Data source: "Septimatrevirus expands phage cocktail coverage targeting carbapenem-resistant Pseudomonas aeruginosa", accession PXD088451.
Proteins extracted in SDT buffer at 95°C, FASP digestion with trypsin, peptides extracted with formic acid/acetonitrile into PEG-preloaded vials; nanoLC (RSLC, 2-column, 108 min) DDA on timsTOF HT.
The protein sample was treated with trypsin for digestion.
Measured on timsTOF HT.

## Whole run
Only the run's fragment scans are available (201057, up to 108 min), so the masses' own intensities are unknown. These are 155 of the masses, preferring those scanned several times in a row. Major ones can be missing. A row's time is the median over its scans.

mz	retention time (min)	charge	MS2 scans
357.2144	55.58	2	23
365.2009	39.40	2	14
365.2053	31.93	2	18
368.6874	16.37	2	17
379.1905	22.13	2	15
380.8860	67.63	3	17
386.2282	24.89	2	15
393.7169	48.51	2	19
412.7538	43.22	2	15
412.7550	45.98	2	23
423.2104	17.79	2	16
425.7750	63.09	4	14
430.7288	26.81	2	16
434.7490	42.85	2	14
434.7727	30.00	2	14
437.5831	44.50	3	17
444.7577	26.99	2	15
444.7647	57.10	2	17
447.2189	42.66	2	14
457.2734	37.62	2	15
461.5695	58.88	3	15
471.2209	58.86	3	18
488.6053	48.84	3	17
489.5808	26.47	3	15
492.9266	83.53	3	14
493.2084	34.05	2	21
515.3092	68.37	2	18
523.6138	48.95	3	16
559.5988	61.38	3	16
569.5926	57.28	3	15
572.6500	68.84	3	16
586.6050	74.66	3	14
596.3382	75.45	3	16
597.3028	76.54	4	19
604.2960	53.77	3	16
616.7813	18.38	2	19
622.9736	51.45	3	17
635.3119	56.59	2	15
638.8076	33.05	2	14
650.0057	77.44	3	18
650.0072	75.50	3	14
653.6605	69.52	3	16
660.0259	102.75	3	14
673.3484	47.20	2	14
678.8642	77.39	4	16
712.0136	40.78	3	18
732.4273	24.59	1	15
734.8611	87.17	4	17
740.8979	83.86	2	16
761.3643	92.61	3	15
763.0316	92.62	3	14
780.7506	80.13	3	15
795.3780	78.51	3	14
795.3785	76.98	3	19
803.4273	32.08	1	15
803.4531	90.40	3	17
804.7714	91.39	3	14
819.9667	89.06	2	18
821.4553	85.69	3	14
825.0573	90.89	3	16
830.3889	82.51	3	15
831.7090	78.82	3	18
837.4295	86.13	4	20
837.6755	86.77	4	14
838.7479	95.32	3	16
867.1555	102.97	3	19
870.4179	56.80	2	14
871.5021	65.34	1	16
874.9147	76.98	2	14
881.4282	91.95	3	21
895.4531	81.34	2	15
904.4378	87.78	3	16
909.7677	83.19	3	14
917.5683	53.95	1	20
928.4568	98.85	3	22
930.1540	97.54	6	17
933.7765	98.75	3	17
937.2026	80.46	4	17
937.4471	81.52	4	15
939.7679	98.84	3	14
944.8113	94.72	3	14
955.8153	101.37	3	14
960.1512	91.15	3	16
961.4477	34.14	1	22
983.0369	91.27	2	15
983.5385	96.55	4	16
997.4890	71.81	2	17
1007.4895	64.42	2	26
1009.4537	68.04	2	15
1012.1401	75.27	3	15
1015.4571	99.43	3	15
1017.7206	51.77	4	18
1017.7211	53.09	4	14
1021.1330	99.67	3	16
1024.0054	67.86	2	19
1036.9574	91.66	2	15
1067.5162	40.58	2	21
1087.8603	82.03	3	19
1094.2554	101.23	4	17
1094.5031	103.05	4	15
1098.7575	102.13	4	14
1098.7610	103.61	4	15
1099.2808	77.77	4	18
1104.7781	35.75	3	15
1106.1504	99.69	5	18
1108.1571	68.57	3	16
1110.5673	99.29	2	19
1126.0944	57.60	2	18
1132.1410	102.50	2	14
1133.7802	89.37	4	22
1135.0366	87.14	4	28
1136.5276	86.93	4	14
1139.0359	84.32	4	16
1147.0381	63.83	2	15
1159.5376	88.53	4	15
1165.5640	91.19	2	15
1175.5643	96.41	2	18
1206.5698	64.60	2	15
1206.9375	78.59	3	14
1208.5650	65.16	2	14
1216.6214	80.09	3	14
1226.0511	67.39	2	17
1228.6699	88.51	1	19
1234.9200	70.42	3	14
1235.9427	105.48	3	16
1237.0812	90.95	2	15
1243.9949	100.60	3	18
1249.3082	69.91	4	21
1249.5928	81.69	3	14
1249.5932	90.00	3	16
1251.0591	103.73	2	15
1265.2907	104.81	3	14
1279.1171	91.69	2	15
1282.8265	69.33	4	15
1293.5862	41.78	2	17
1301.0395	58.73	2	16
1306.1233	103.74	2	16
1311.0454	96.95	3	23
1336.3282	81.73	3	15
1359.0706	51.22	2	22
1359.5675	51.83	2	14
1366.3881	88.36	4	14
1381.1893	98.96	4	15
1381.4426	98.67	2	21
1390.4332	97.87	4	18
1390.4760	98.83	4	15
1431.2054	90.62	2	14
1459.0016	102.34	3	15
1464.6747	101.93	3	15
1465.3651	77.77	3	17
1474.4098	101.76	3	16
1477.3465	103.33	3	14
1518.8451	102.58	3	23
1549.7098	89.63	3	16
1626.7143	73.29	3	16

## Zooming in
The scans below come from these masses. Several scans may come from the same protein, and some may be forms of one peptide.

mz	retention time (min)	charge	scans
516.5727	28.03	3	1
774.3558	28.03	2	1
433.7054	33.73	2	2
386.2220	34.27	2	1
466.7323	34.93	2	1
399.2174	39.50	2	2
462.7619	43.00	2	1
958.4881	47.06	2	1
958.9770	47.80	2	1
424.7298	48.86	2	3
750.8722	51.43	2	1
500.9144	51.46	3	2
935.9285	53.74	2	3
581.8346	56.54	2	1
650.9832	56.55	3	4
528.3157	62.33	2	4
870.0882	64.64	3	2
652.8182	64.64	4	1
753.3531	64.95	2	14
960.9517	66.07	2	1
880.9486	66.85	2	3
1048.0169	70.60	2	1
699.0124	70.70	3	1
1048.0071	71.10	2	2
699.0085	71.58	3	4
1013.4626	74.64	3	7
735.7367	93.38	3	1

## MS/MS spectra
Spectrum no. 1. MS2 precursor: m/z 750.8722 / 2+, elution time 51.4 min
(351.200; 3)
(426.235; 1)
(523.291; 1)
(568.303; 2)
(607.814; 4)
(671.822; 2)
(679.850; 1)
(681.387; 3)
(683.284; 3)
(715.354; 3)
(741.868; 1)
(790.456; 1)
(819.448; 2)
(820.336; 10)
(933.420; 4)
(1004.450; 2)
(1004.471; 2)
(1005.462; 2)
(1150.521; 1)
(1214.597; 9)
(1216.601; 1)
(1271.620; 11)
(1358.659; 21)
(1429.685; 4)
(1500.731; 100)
Matched peaks:
ion	m/z
y(3) +FGK	351.20
y(6) +C[Carbamidomethyl]GD	683.28
y(7) +H	820.34
y(8) +L	933.42
y(9) +A	1004.47
y(11) +PL	1214.60
y(11) 2+	607.81
y(12) +G	1271.62
y(13) +S	1358.66
y(14) +A	1429.69
y(14) 2+	715.35
b(7)	568.30
b(8) +L	681.39
b(12)	1150.52
precursor-H2O 2+	741.87
precursor	1500.73
Best hit: AASGPLALHC[Carbamidomethyl]GDFGK
Estimated confidence: 99%

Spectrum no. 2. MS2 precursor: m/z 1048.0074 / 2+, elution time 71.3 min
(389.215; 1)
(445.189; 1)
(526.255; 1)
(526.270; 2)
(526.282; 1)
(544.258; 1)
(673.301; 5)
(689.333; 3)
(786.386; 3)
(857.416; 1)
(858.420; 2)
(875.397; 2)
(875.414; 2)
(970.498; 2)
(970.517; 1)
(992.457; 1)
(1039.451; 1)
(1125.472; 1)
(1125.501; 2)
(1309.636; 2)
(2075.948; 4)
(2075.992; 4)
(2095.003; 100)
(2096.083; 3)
Matched peaks:
ion	m/z
y(3) +DVR	389.22
y(4) +H	526.27
y(5) +Y	689.33
y(7) +GE	875.40
y(9) +SY	1125.50
y(11) +AL	1309.64
b(4)	445.19
b(5) +V	544.26
b(6) +E	673.30
b(7) +L	786.39
b(8) +A	857.42
b(9) +L	970.52
b(5)-H2O	526.26
Best hit: LTDDVELALSYGEYHDVR
Estimated confidence: 99%

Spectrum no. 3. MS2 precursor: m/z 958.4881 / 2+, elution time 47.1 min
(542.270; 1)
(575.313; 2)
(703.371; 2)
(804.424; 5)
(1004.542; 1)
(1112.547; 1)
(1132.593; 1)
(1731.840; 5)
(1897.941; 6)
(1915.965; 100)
Matched peaks:
ion	m/z
y(5)	575.31
y(6) +Q	703.37
y(7) +T	804.42
y(9) +TV	1004.54
y(10) +Q	1132.59
y(16)	1731.84
b(6)	542.27
b(11)	1112.55
precursor	1915.97
Best hit: ALGGGWNQQTVTQQQTAK
Estimated confidence: 90%

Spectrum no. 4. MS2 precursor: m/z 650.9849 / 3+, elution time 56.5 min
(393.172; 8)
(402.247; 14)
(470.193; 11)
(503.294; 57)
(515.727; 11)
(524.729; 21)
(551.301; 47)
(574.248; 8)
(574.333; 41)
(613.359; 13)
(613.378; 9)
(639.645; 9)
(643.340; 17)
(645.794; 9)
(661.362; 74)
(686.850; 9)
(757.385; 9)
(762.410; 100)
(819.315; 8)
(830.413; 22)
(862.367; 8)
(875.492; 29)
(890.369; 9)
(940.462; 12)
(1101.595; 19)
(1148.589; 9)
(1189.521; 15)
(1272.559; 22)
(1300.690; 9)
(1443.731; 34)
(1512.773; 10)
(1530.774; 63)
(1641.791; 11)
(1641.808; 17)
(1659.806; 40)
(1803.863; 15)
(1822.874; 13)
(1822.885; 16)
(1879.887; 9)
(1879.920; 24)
Matched peaks:
ion	m/z
y(4)	402.25
y(5) +T	503.29
y(6) +A	574.33
y(7) +S	661.36
y(8) +T	762.41
y(9) +L	875.49
y(11) +SW	1148.59
y(12) 2+ +H	643.34
y(13) 2+ +S	686.85
y(14) +A	1443.73
y(15) +S	1530.77
y(16) +E	1659.81
y(16) 2+	830.41
y(17) +Y	1822.87
y(18) +G	1879.89
y(18) 2+	940.46
b(9)	890.37
b(11) +WL	1189.52
b(12) 2+ +T	645.79
y(15)-H2O	1512.77
y(15)-NH3 2+	757.39
y(16)-H2O	1641.79
b(12)-H2O	1272.56
a(9)	862.37
Best hit: AGYESASHSWLTSATVAGR
Estimated confidence: 99%

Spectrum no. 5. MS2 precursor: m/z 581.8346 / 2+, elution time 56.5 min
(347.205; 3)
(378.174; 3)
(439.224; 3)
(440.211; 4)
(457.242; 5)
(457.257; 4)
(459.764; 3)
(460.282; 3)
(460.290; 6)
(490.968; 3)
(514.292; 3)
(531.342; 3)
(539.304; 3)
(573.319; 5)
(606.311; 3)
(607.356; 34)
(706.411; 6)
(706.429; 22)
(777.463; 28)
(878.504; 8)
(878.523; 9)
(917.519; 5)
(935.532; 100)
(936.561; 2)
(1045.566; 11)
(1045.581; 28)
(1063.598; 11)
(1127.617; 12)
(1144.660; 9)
Matched peaks:
ion	m/z
y(3) +TAR	347.21
y(4) +L	460.29
y(5) +F	607.36
y(6) +V	706.43
y(7) +A	777.46
y(8) +T	878.50
y(9) +G	935.53
y(10) +Q	1063.60
b(5)	457.24
b(9)	917.52
y(9)-NH3 2+	459.76
y(10)-H2O	1045.58
b(5)-H2O	439.22
b(5)-NH3	440.21
precursor-NH3 2+	573.32
Best hit: VQGTAVFLTAR
Estimated confidence: 99%

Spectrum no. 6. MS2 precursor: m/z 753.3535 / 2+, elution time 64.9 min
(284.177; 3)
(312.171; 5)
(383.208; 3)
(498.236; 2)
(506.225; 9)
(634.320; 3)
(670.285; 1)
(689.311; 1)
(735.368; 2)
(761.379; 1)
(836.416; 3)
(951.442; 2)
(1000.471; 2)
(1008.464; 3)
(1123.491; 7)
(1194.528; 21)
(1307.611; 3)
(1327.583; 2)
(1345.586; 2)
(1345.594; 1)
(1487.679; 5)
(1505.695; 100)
Matched peaks: no ion series assigned
Best hit: unassigned

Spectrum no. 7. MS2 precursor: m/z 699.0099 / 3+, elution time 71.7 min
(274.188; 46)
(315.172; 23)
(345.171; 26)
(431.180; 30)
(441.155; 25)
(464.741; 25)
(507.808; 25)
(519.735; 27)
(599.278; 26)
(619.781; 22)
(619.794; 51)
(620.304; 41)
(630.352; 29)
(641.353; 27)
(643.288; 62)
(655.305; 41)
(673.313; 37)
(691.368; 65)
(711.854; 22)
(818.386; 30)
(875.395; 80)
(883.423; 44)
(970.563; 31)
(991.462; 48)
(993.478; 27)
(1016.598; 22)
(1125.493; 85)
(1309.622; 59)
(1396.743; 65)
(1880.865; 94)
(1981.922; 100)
The same neutral mass as scan 2, in a different charge state and at about the same time. Shared peaks include scan 2's b(6), y(7), y(9) and y(11).
Matched peaks:
ion	m/z
y(2) +VR	274.19
y(5) 2+ +YHD	345.17
y(6) +E	818.39
y(7) +G	875.40
y(8) 2+ +Y	519.74
y(9) +S	1125.49
y(10) 2+ +L	619.79
y(11) +A	1309.62
y(11) 2+	655.31
y(12) 2+ +L	711.85
y(15) 2+ +DVE	883.42
y(16) +D	1880.87
y(17) +T	1981.92
y(17) 2+	991.46
b(6)	673.31
internal TDDV	431.18
Best hit: LTDDVELALSYGEYHDVR
Estimated confidence: 99%

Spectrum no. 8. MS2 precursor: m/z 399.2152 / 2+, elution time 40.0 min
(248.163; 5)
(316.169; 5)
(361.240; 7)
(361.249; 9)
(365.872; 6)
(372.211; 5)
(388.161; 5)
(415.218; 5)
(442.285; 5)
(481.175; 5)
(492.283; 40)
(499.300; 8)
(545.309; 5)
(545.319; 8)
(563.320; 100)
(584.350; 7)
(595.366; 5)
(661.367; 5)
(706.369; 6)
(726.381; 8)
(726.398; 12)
Matched peaks:
ion	m/z
y(2) +TK	248.16
y(3) +L	361.24
y(4) +M	492.28
y(5) +A	563.32
y(6) +Y	726.38
y(5)-H2O	545.31
internal AML	316.17
Best hit: AYAMLTK
Estimated confidence: 99%

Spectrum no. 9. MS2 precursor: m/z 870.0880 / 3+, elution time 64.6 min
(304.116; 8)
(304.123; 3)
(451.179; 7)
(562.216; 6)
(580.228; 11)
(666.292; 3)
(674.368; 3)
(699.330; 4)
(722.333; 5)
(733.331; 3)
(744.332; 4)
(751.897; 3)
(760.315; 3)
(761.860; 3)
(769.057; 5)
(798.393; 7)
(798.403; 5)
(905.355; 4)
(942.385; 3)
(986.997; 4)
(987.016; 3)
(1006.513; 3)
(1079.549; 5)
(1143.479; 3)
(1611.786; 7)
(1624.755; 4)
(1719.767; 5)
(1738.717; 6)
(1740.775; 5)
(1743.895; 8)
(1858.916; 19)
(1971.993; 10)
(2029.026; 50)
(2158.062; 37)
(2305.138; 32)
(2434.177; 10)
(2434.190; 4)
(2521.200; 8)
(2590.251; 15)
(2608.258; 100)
Matched peaks:
ion	m/z
y(6)	674.37
y(16)	1743.90
y(17) +D	1858.92
y(18) +L	1971.99
y(19) +G	2029.03
y(20) +E	2158.06
y(20) 2+	1079.55
y(21) +F	2305.14
y(22) +E	2434.18
y(23) +S	2521.20
b(3) +SSE	304.12
b(4) +F	451.18
b(5) +E	580.23
y(19)-NH3 2+	1006.51
b(5)-H2O	562.22
Best hit: SSEFEGLDLEAGHFTEGKEPTTVK
Estimated confidence: 90%

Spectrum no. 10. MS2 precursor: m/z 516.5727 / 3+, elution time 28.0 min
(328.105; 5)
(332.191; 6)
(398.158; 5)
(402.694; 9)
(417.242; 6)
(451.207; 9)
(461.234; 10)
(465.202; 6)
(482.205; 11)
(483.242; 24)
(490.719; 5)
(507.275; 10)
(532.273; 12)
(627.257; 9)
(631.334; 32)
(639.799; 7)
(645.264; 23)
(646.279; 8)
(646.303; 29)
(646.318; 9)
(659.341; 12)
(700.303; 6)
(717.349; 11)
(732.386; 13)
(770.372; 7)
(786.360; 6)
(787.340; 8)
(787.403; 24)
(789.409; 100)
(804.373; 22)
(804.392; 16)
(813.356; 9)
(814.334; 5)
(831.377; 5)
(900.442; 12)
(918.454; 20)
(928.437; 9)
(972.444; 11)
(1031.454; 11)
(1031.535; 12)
Matched peaks:
ion	m/z
y(4)	483.24
y(5) +Y	646.30
y(6) +A	717.35
y(7) +S	804.37
y(7) 2+	402.69
b(4)	482.21
b(5) +Y	645.26
b(7) +VS	831.38
y(6)-NH3	700.30
y(7)-H2O	786.36
y(7)-NH3	787.34
y(11)-H2O 2+	639.80
b(5)-H2O	627.26
b(7)-H2O	813.36
b(7)-NH3	814.33
Best hit: HNETYVSAYGHNR
Estimated confidence: 99%

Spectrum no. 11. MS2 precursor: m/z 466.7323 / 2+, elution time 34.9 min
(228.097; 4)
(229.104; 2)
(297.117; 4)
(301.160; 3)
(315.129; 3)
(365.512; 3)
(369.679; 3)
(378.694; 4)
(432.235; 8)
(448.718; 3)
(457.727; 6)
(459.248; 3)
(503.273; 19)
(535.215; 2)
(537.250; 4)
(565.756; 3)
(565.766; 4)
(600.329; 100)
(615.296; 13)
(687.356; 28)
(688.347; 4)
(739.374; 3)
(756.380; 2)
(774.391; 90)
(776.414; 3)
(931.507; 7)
Matched peaks:
ion	m/z
y(3) +AWR	432.24
y(4) +A	503.27
y(5) +P	600.33
y(6) +S	687.36
y(7) +S	774.39
y(7)-H2O	756.38
y(7)-H2O 2+	378.69
b(3)-H2O	228.10
b(4)-H2O	315.13
precursor-H2O 2+	457.73
Best hit: SASSPAAWR
Estimated confidence: 99%

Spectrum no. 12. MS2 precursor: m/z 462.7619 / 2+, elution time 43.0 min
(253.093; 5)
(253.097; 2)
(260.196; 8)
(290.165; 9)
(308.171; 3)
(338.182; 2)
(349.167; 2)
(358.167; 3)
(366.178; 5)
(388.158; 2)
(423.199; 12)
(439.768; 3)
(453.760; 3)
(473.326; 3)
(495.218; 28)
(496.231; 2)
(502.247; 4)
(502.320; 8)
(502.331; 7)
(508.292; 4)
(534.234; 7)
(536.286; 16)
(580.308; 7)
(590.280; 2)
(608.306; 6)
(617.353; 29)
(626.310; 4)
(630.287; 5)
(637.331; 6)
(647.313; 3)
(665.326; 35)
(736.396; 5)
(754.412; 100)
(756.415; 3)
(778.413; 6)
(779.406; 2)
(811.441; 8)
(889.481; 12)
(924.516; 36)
Matched peaks:
ion	m/z
y(2) +LK	260.20
y(4) +LE	502.32
y(5) +D	617.35
y(6) +H	754.41
b(3) +GIH	308.17
b(4) +D	423.20
b(5) +L	536.29
b(6) +E	665.33
b(7) +L	778.41
y(6)-H2O	736.40
b(3)-H2O	290.17
b(6)-H2O	647.31
a(5)	508.29
a(6)	637.33
precursor-H2O 2+	453.76
precursor	924.52
internal HD	253.09
internal IHD	366.18
internal HDLE	495.22
Best hit: GIHDLELK
Estimated confidence: 99%

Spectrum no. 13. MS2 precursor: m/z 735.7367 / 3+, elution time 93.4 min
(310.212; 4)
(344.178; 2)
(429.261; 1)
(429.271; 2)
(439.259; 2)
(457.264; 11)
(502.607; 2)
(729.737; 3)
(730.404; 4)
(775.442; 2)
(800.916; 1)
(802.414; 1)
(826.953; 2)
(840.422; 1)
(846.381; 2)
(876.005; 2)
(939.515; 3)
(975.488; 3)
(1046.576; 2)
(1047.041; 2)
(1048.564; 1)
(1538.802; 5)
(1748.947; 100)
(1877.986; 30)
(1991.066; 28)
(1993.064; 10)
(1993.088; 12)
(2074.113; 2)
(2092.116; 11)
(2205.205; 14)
Matched peaks:
ion	m/z
y(7)	775.44
y(13)	1538.80
y(15) +PL	1748.95
y(16) +E	1877.99
y(17) +L	1991.07
y(18) +T	2092.12
y(18) 2+	1046.58
b(4)	457.26
y(18)-H2O	2074.11
b(3)-H2O	310.21
b(4)-H2O	439.26
a(4)	429.27
precursor-H2O 3+	729.74
precursor	2205.21
Best hit: LTLEPLYRPEAFDLGLVMK
Estimated confidence: 90%

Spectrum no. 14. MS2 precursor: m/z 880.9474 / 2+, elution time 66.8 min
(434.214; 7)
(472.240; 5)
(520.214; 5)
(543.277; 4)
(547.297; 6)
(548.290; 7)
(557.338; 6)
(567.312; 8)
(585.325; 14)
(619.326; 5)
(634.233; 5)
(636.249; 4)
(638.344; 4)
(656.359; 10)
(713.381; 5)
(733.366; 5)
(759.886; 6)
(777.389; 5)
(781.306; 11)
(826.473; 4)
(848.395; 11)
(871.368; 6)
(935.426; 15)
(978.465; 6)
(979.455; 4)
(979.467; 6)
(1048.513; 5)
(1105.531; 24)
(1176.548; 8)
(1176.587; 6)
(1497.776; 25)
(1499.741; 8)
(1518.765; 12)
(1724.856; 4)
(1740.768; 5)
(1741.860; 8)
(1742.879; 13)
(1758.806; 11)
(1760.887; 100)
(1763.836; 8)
Matched peaks:
ion	m/z
y(3) +MQR	434.21
y(4) +I	547.30
y(6) +GE	733.37
y(7) +D	848.40
y(8) +S	935.43
y(9) +L	1048.51
y(10) +G	1105.53
y(11) +A	1176.59
y(14) +QTL	1518.77
y(14) 2+	759.89
b(4)	472.24
b(5) +L	585.33
b(6) +A	656.36
b(7) +G	713.38
b(8) +L	826.47
b(5)-H2O	567.31
b(6)-H2O	638.34
precursor	1760.89
Best hit: LEQTLAGLSDGEIMQR
Estimated confidence: 99%

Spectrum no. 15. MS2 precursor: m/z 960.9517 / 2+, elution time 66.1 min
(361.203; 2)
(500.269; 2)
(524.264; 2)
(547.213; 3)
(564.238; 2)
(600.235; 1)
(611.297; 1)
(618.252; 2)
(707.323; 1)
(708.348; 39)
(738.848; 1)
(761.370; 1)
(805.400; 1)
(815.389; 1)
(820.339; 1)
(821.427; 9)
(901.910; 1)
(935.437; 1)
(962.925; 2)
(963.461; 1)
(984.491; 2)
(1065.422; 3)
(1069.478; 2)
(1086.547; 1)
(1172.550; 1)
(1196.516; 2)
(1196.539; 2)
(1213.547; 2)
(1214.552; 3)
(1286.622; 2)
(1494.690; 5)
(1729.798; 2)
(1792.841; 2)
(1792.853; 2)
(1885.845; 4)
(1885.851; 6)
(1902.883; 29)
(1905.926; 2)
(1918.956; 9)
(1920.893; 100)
Matched peaks:
ion	m/z
y(2) +WR	361.20
y(3) +Y	524.26
y(4) +S	611.30
y(5) +P	708.35
y(6) +I	821.43
y(7) +Y	984.49
y(10) +NST	1286.62
y(14) 2+	815.39
y(15) +Y	1792.84
b(5)	564.24
b(11)	1213.55
b(5)-NH3	547.21
b(6)-NH3	618.25
b(11)-NH3	1196.52
precursor	1920.89
b(11) isotope	1214.55
Best hit: QYGNTANSTYIPSYWR
Estimated confidence: 99%

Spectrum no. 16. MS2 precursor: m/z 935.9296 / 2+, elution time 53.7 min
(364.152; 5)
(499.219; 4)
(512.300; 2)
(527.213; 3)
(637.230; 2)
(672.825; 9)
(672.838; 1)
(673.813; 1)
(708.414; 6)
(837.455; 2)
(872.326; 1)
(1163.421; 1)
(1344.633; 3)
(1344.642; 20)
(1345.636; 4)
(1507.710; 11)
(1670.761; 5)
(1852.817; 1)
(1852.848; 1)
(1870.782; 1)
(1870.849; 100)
Matched peaks:
ion	m/z
y(4)	512.30
y(6) +PV	708.41
y(7) +E	837.46
y(11)	1344.63
y(11) 2+	672.83
y(12) +Y	1507.71
y(13) +Y	1670.76
b(3) +AEY	364.15
b(4) +Y	527.21
b(9)	1163.42
a(4)	499.22
precursor	1870.85
internal PSC[Carbamidomethyl]YE	637.23
y(11) isotope	1345.64
Best hit: AEYYPSC[Carbamidomethyl]YEPVSHLR
Estimated confidence: 90%

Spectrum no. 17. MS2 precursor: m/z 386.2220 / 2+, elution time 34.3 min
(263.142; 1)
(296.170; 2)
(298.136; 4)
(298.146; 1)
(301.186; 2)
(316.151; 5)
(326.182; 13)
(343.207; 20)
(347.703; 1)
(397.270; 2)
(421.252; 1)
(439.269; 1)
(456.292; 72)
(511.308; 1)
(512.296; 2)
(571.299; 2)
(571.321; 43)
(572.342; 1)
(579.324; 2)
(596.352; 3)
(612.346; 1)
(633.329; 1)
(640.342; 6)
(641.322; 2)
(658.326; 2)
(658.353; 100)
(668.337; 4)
Matched peaks:
ion	m/z
y(3) +PAR	343.21
y(4) +L	456.29
y(5) +D	571.32
y(6) +S	658.35
b(3) +LSD	316.15
y(3)-NH3	326.18
y(4)-NH3	439.27
y(6)-H2O	640.34
y(6)-NH3	641.32
Best hit: LSDLPAR
Estimated confidence: 99%

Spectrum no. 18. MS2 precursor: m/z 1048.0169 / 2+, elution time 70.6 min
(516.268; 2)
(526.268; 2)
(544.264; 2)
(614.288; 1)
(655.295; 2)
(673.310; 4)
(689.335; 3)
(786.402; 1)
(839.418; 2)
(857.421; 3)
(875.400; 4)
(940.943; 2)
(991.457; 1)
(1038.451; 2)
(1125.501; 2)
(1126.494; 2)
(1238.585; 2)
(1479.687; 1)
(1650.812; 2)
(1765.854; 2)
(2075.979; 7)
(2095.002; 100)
The same neutral mass as scan 7, at another charge. Recurring here: that scan's b(6), y(7), y(9) and y(17) 2+.
Matched peaks:
ion	m/z
y(4)	526.27
y(5) +Y	689.34
y(7) +GE	875.40
y(8) +Y	1038.45
y(9) +S	1125.50
y(10) +L	1238.59
y(14)	1650.81
y(15) +D	1765.85
y(16) 2+ +D	940.94
y(17) 2+ +T	991.46
b(5)	544.26
b(6) +E	673.31
b(7) +L	786.40
b(8) +A	857.42
b(6)-H2O	655.30
b(8)-H2O	839.42
a(5)	516.27
precursor	2095.00
Best hit: LTDDVELALSYGEYHDVR
Estimated confidence: 90%

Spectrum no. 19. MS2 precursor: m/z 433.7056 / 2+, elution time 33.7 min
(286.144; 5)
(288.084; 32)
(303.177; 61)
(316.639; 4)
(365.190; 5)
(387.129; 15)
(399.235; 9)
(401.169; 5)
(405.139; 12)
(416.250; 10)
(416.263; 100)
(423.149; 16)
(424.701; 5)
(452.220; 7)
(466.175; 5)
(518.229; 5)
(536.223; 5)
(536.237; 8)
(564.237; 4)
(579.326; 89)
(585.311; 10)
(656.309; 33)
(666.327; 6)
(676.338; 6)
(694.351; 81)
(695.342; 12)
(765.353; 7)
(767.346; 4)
Matched peaks:
ion	m/z
y(3) +GAR	303.18
y(4) +L	416.26
y(5) +Y	579.33
y(6) +D	694.35
b(3) +GDD	288.08
b(5) +YL	564.24
y(4)-NH3	399.24
y(6)-H2O	676.34
a(5)	536.24
precursor-H2O 2+	424.70
Best hit: GDDYLGAR
Estimated confidence: 85%

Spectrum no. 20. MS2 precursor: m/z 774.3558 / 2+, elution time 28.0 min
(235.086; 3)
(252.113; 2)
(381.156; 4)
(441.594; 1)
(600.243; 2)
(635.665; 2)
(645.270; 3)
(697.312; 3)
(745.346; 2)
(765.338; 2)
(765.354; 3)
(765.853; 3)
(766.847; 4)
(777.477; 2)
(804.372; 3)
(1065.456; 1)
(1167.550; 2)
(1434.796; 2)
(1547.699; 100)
Matched peaks:
ion	m/z
y(7)	804.37
y(10) +TYV	1167.55
b(2) +HN	252.11
b(3) +E	381.16
b(5) +TY	645.27
b(9)	1065.46
y(12)-NH3 2+	697.31
b(2)-NH3	235.09
precursor-H2O 2+	765.35
precursor-NH3 2+	765.85
precursor	1547.70
Best hit: HNETYVSAYGHNR
Estimated confidence: 90%

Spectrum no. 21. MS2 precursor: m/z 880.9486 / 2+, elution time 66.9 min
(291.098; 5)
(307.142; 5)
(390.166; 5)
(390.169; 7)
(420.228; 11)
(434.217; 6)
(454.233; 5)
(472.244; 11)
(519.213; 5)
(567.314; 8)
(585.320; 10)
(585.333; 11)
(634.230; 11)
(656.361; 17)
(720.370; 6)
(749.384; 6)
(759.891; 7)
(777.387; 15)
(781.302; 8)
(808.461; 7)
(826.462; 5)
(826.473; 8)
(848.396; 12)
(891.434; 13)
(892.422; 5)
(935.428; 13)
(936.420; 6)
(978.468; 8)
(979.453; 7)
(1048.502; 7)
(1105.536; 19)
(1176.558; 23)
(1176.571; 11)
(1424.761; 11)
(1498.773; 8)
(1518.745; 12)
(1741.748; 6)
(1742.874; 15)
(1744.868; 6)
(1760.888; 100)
The same precursor as scan 14 and at about the same time. The peaks in common include that scan's y(3), y(7), y(8), y(9), y(10), y(11), y(14) and y(14) 2+.
Matched peaks:
ion	m/z
y(3) +MQR	434.22
y(7)	848.40
y(8) +S	935.43
y(9) +L	1048.50
y(10) +G	1105.54
y(11) +A	1176.57
y(14) +QTL	1518.75
y(14) 2+	759.89
b(4)	472.24
b(5) +L	585.32
b(6) +A	656.36
b(8) +GL	826.46
b(4)-H2O	454.23
b(5)-H2O	567.31
b(8)-H2O	808.46
precursor	1760.89
Best hit: LEQTLAGLSDGEIMQR
Estimated confidence: 99%

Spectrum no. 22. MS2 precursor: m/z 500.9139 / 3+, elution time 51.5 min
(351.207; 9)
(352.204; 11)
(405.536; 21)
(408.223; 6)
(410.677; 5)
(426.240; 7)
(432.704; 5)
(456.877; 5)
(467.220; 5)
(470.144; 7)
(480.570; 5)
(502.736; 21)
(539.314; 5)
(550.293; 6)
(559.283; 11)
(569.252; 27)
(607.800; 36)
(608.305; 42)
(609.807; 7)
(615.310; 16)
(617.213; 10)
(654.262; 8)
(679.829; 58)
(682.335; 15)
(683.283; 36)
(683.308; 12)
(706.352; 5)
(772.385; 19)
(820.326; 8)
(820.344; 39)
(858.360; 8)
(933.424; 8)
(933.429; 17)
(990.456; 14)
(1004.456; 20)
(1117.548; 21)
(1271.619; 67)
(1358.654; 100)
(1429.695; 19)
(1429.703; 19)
Same neutral mass as scan 1, at another charge and at about the same time. Shared peaks include scan 1's y(6), y(7), y(8), y(9), y(11) 2+, y(12), y(13) and y(14).
Matched peaks:
ion	m/z
y(3) +FGK	351.21
y(6) +C[Carbamidomethyl]GD	683.28
y(7) +H	820.34
y(7) 2+	410.68
y(8) +L	933.42
y(8) 2+	467.22
y(9) +A	1004.46
y(9) 2+	502.74
y(10) +L	1117.55
y(10) 2+	559.28
y(11) 2+ +P	607.80
y(12) +G	1271.62
y(13) +S	1358.65
y(13) 2+	679.83
y(14) +A	1429.70
y(14)-H2O 2+	706.35
b(7)-H2O	550.29
internal HC[Carbamidomethyl]GD	470.14
y(11) 2+ isotope	608.31
Best hit: AASGPLALHC[Carbamidomethyl]GDFGK
Estimated confidence: 99%

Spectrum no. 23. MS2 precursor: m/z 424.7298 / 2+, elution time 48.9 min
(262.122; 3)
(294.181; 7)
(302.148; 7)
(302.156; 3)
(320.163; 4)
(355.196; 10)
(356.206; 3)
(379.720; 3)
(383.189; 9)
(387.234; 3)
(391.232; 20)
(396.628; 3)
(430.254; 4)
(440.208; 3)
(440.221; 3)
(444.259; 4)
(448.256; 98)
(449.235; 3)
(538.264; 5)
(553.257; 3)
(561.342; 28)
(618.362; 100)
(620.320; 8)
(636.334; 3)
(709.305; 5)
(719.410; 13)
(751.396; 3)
Matched peaks:
ion	m/z
y(2) +FK	294.18
y(3) +P	391.23
y(4) +G	448.26
y(5) +L	561.34
y(6) +G	618.36
y(7) +T	719.41
b(4)-H2O	383.19
internal GPF	302.15
Best hit: ETGLGPFK
Estimated confidence: 99%

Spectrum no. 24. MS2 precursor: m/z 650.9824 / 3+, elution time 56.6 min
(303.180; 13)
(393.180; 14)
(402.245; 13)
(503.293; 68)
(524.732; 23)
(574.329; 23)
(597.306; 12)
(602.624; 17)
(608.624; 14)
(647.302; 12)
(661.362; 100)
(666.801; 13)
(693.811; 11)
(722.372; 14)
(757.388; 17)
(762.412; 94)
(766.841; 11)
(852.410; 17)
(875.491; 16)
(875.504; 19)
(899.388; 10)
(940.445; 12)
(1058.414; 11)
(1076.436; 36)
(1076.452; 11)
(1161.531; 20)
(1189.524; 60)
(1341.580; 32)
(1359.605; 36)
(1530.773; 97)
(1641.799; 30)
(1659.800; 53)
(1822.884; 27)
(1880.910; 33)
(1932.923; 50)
The same precursor as scan 4 and at about the same time. The peaks in common include scan 4's y(6), y(7), y(8), y(9), y(15), y(16), y(17) and y(18) 2+.
Matched peaks:
ion	m/z
y(3) +AGR	303.18
y(4) +V	402.25
y(5) +T	503.29
y(6) +A	574.33
y(7) +S	661.36
y(8) +T	762.41
y(9) +L	875.49
y(14) 2+	722.37
y(15) +S	1530.77
y(16) +E	1659.80
y(17) +Y	1822.88
y(18) 2+ +G	940.45
b(10)	1076.44
b(11) +L	1189.52
y(16)-H2O	1641.80
b(10)-H2O	1058.41
b(13)-H2O	1359.61
a(11)	1161.53
Best hit: AGYESASHSWLTSATVAGR
Estimated confidence: 99%

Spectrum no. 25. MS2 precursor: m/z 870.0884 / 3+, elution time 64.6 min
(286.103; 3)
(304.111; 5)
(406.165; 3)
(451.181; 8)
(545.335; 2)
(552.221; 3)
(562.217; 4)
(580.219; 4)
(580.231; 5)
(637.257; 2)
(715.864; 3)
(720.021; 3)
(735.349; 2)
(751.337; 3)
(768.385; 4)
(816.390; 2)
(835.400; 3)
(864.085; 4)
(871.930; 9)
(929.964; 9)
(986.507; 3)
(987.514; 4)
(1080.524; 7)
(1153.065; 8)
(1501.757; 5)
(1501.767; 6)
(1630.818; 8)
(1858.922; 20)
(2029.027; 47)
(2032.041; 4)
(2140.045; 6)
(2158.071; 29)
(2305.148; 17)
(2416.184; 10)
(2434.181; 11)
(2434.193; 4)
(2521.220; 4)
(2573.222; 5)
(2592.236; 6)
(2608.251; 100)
The same precursor as scan 9 and at about the same time. Shared peaks include scan 9's b(4), b(5), y(17), y(19), y(20), y(21), y(22) and y(23).
Matched peaks:
ion	m/z
y(5)	545.34
y(13) 2+	715.86
y(14) +A	1501.77
y(15) +E	1630.82
y(17) +DL	1858.92
y(17) 2+	929.96
y(18) 2+ +L	986.51
y(19) +G	2029.03
y(20) +E	2158.07
y(21) +F	2305.15
y(21) 2+	1153.07
y(22) +E	2434.18
y(23) +S	2521.22
b(3) +SSE	304.11
b(4) +F	451.18
b(5) +E	580.22
b(6) +G	637.26
y(20)-H2O	2140.05
y(22)-H2O	2416.18
b(3)-H2O	286.10
b(5)-H2O	562.22
b(14)-H2O 2+	751.34
precursor-H2O 3+	864.09
precursor	2608.25
internal EFE	406.17
Best hit: SSEFEGLDLEAGHFTEGKEPTTVK
Estimated confidence: 90%

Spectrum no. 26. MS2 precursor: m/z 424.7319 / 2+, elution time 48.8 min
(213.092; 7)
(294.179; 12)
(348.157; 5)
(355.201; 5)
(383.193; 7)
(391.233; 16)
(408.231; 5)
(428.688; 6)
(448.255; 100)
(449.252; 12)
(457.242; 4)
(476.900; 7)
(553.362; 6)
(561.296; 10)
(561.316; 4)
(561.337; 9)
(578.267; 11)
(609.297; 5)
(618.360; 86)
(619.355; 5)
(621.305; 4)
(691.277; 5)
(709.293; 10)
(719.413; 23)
Same precursor as scan 23 and at about the same time. Shared peaks include that scan's y(2), y(3), y(4), y(5), y(6) and y(7).
Matched peaks:
ion	m/z
y(2) +FK	294.18
y(3) +P	391.23
y(4) +G	448.26
y(5) +L	561.34
y(6) +G	618.36
y(7) +T	719.41
b(4)-H2O	383.19
Best hit: ETGLGPFK
Estimated confidence: 99%

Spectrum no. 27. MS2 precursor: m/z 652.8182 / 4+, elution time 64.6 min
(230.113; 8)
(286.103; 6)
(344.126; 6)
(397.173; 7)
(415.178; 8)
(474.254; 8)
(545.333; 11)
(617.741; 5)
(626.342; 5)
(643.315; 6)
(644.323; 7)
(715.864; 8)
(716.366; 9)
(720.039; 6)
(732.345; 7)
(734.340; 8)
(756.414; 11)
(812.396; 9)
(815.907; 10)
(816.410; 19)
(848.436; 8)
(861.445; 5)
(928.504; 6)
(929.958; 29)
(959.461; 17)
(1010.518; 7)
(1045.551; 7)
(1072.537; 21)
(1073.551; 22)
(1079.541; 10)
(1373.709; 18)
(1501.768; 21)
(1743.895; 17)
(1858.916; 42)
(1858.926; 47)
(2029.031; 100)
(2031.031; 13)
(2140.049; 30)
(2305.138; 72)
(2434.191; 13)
Same neutral mass as scan 25, at another charge and at about the same time. Recurring here: that scan's y(5), y(13) 2+, y(14), y(17), y(17) 2+, y(19), y(21) and y(22).
Matched peaks:
ion	m/z
y(5)	545.33
y(12)	1373.71
y(13) 2+ +G	715.86
y(14) +A	1501.77
y(15) 2+ +E	815.91
y(16) +L	1743.90
y(17) +D	1858.92
y(17) 2+	929.96
y(19) +GL	2029.03
y(20) 2+ +E	1079.54
y(20) 3+	720.04
y(21) +F	2305.14
y(22) +E	2434.19
y(10)-NH3	1072.54
y(20)-H2O	2140.05
b(3)-H2O	286.10
y(13) 2+ isotope	716.37
y(15) 2+ isotope	816.41
Best hit: SSEFEGLDLEAGHFTEGKEPTTVK
Estimated confidence: 90%

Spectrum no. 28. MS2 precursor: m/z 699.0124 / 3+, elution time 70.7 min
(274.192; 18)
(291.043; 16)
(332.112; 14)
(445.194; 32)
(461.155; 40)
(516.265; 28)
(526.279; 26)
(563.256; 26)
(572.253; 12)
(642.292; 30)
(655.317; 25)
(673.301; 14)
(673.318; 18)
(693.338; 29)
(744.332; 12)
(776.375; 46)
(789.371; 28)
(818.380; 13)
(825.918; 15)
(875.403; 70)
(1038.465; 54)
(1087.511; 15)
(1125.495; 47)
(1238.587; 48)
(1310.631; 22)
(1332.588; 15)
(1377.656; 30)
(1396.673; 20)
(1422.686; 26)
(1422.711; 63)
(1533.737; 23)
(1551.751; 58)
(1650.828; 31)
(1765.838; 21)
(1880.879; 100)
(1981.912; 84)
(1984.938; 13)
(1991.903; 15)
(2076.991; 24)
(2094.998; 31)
The same neutral mass as scan 18, in a different charge state and at about the same time. Recurring here: that scan's b(6), y(4), y(7), y(8), y(9), y(10), y(14) and y(15).
Matched peaks:
ion	m/z
y(2) +VR	274.19
y(4) +HD	526.28
y(6) +EY	818.38
y(7) +G	875.40
y(8) +Y	1038.47
y(9) +S	1125.50
y(9) 2+	563.26
y(10) +L	1238.59
y(11) 2+ +A	655.32
y(12) +L	1422.71
y(13) +E	1551.75
y(13) 2+	776.38
y(14) +V	1650.83
y(14) 2+	825.92
y(15) +D	1765.84
y(16) +D	1880.88
y(17) +T	1981.91
b(4)	445.19
b(6) +VE	673.30
y(13)-H2O	1533.74
precursor-NH3 3+	693.34
precursor	2095.00
internal TDD	332.11
Best hit: LTDDVELALSYGEYHDVR
Estimated confidence: 90%

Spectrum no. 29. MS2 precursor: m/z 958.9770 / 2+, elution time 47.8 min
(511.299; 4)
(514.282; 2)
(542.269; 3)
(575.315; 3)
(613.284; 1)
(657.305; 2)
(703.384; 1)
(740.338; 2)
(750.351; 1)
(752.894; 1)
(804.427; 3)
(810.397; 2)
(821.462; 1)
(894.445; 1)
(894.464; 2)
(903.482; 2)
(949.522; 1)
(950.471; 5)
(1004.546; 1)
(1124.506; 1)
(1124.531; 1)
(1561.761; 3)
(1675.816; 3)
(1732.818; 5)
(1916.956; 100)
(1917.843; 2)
Compared with scan 3, the neutral mass is about 0.98 Da heavier. Recurring here: scan 3's b(6), y(5), y(6), y(7) and y(9). Shifted by that mass: scan 3's y(16) to 1732.82.
Matched peaks:
ion	m/z
y(5)	575.32
y(6) +Q	703.38
y(7) +T	804.43
y(8) +V	903.48
y(9) +T	1004.55
y(13)	1561.76
y(15) +GG	1675.82
y(16) +G	1732.82
b(6)	542.27
b(7) +N[Deamidated]	657.31
a(6)	514.28
precursor-NH3 2+	950.47
precursor	1916.96
Best hit: ALGGGWN[Deamidated]QQTVTQQQTAK
Estimated confidence: 95%

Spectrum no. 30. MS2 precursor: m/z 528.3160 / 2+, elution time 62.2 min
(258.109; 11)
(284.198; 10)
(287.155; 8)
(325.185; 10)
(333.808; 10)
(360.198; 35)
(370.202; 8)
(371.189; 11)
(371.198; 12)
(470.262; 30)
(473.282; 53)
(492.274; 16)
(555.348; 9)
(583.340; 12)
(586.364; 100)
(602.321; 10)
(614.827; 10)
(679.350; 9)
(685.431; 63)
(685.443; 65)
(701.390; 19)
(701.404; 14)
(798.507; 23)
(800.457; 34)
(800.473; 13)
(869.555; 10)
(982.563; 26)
Matched peaks:
ion	m/z
y(4)	360.20
y(5) +L	473.28
y(6) +I	586.36
y(7) +V	685.43
y(8) +I	798.51
y(9) +A	869.56
b(3) +ADA	258.11
b(4) +I	371.19
b(5) +V	470.26
b(6) +I	583.34
a(6)	555.35
internal AIV	284.20
Best hit: ADAIVILGAGR
Estimated confidence: 99%

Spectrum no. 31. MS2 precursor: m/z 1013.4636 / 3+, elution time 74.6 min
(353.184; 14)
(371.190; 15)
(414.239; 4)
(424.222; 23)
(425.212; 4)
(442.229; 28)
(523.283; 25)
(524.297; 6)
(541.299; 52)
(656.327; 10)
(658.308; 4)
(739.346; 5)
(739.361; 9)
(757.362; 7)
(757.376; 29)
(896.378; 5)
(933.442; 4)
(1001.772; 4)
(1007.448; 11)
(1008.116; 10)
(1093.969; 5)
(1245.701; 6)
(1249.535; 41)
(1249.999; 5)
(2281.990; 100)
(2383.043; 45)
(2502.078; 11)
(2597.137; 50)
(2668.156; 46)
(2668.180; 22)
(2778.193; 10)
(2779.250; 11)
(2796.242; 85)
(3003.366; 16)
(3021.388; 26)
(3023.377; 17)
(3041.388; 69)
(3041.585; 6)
Matched peaks:
ion	m/z
y(19)	2281.99
y(20) +T	2383.04
y(21) 2+ +D	1249.54
y(22) +V	2597.14
y(23) +A	2668.18
y(24) +Q	2796.24
b(3) +EIQ	371.19
b(4) +A	442.23
b(5) +V	541.30
b(6) +D	656.33
b(7) +T	757.38
y(24)-H2O	2778.19
b(3)-H2O	353.18
b(4)-H2O	424.22
b(5)-H2O	523.28
b(7)-H2O	739.36
precursor-H2O 3+	1007.45
Best hit: EIQAVDTPSYDEDSGFYEFEQLDGKR
Estimated confidence: 60%

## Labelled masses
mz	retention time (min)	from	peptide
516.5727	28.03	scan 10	HNETYVSAYGHNR
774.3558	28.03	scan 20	HNETYVSAYGHNR
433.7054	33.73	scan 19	GDDYLGAR
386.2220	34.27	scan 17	LSDLPAR
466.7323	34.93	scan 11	SASSPAAWR
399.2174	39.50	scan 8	AYAMLTK
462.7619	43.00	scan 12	GIHDLELK
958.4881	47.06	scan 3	ALGGGWNQQTVTQQQTAK
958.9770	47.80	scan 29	ALGGGWN[Deamidated]QQTVTQQQTAK
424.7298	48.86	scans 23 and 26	ETGLGPFK
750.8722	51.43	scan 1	AASGPLALHC[Carbamidomethyl]GDFGK
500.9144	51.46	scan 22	AASGPLALHC[Carbamidomethyl]GDFGK
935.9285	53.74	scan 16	AEYYPSC[Carbamidomethyl]YEPVSHLR
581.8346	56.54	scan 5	VQGTAVFLTAR
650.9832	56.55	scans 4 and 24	AGYESASHSWLTSATVAGR
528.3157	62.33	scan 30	ADAIVILGAGR
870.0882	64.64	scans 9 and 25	SSEFEGLDLEAGHFTEGKEPTTVK
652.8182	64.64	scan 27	SSEFEGLDLEAGHFTEGKEPTTVK
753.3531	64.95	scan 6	unknown
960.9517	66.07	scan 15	QYGNTANSTYIPSYWR
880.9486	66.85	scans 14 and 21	LEQTLAGLSDGEIMQR
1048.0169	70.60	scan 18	LTDDVELALSYGEYHDVR
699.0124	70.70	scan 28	LTDDVELALSYGEYHDVR
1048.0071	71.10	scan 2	LTDDVELALSYGEYHDVR
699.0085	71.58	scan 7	LTDDVELALSYGEYHDVR
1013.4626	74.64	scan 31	EIQAVDTPSYDEDSGFYEFEQLDGKR (uncertain)
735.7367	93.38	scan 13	LTLEPLYRPEAFDLGLVMK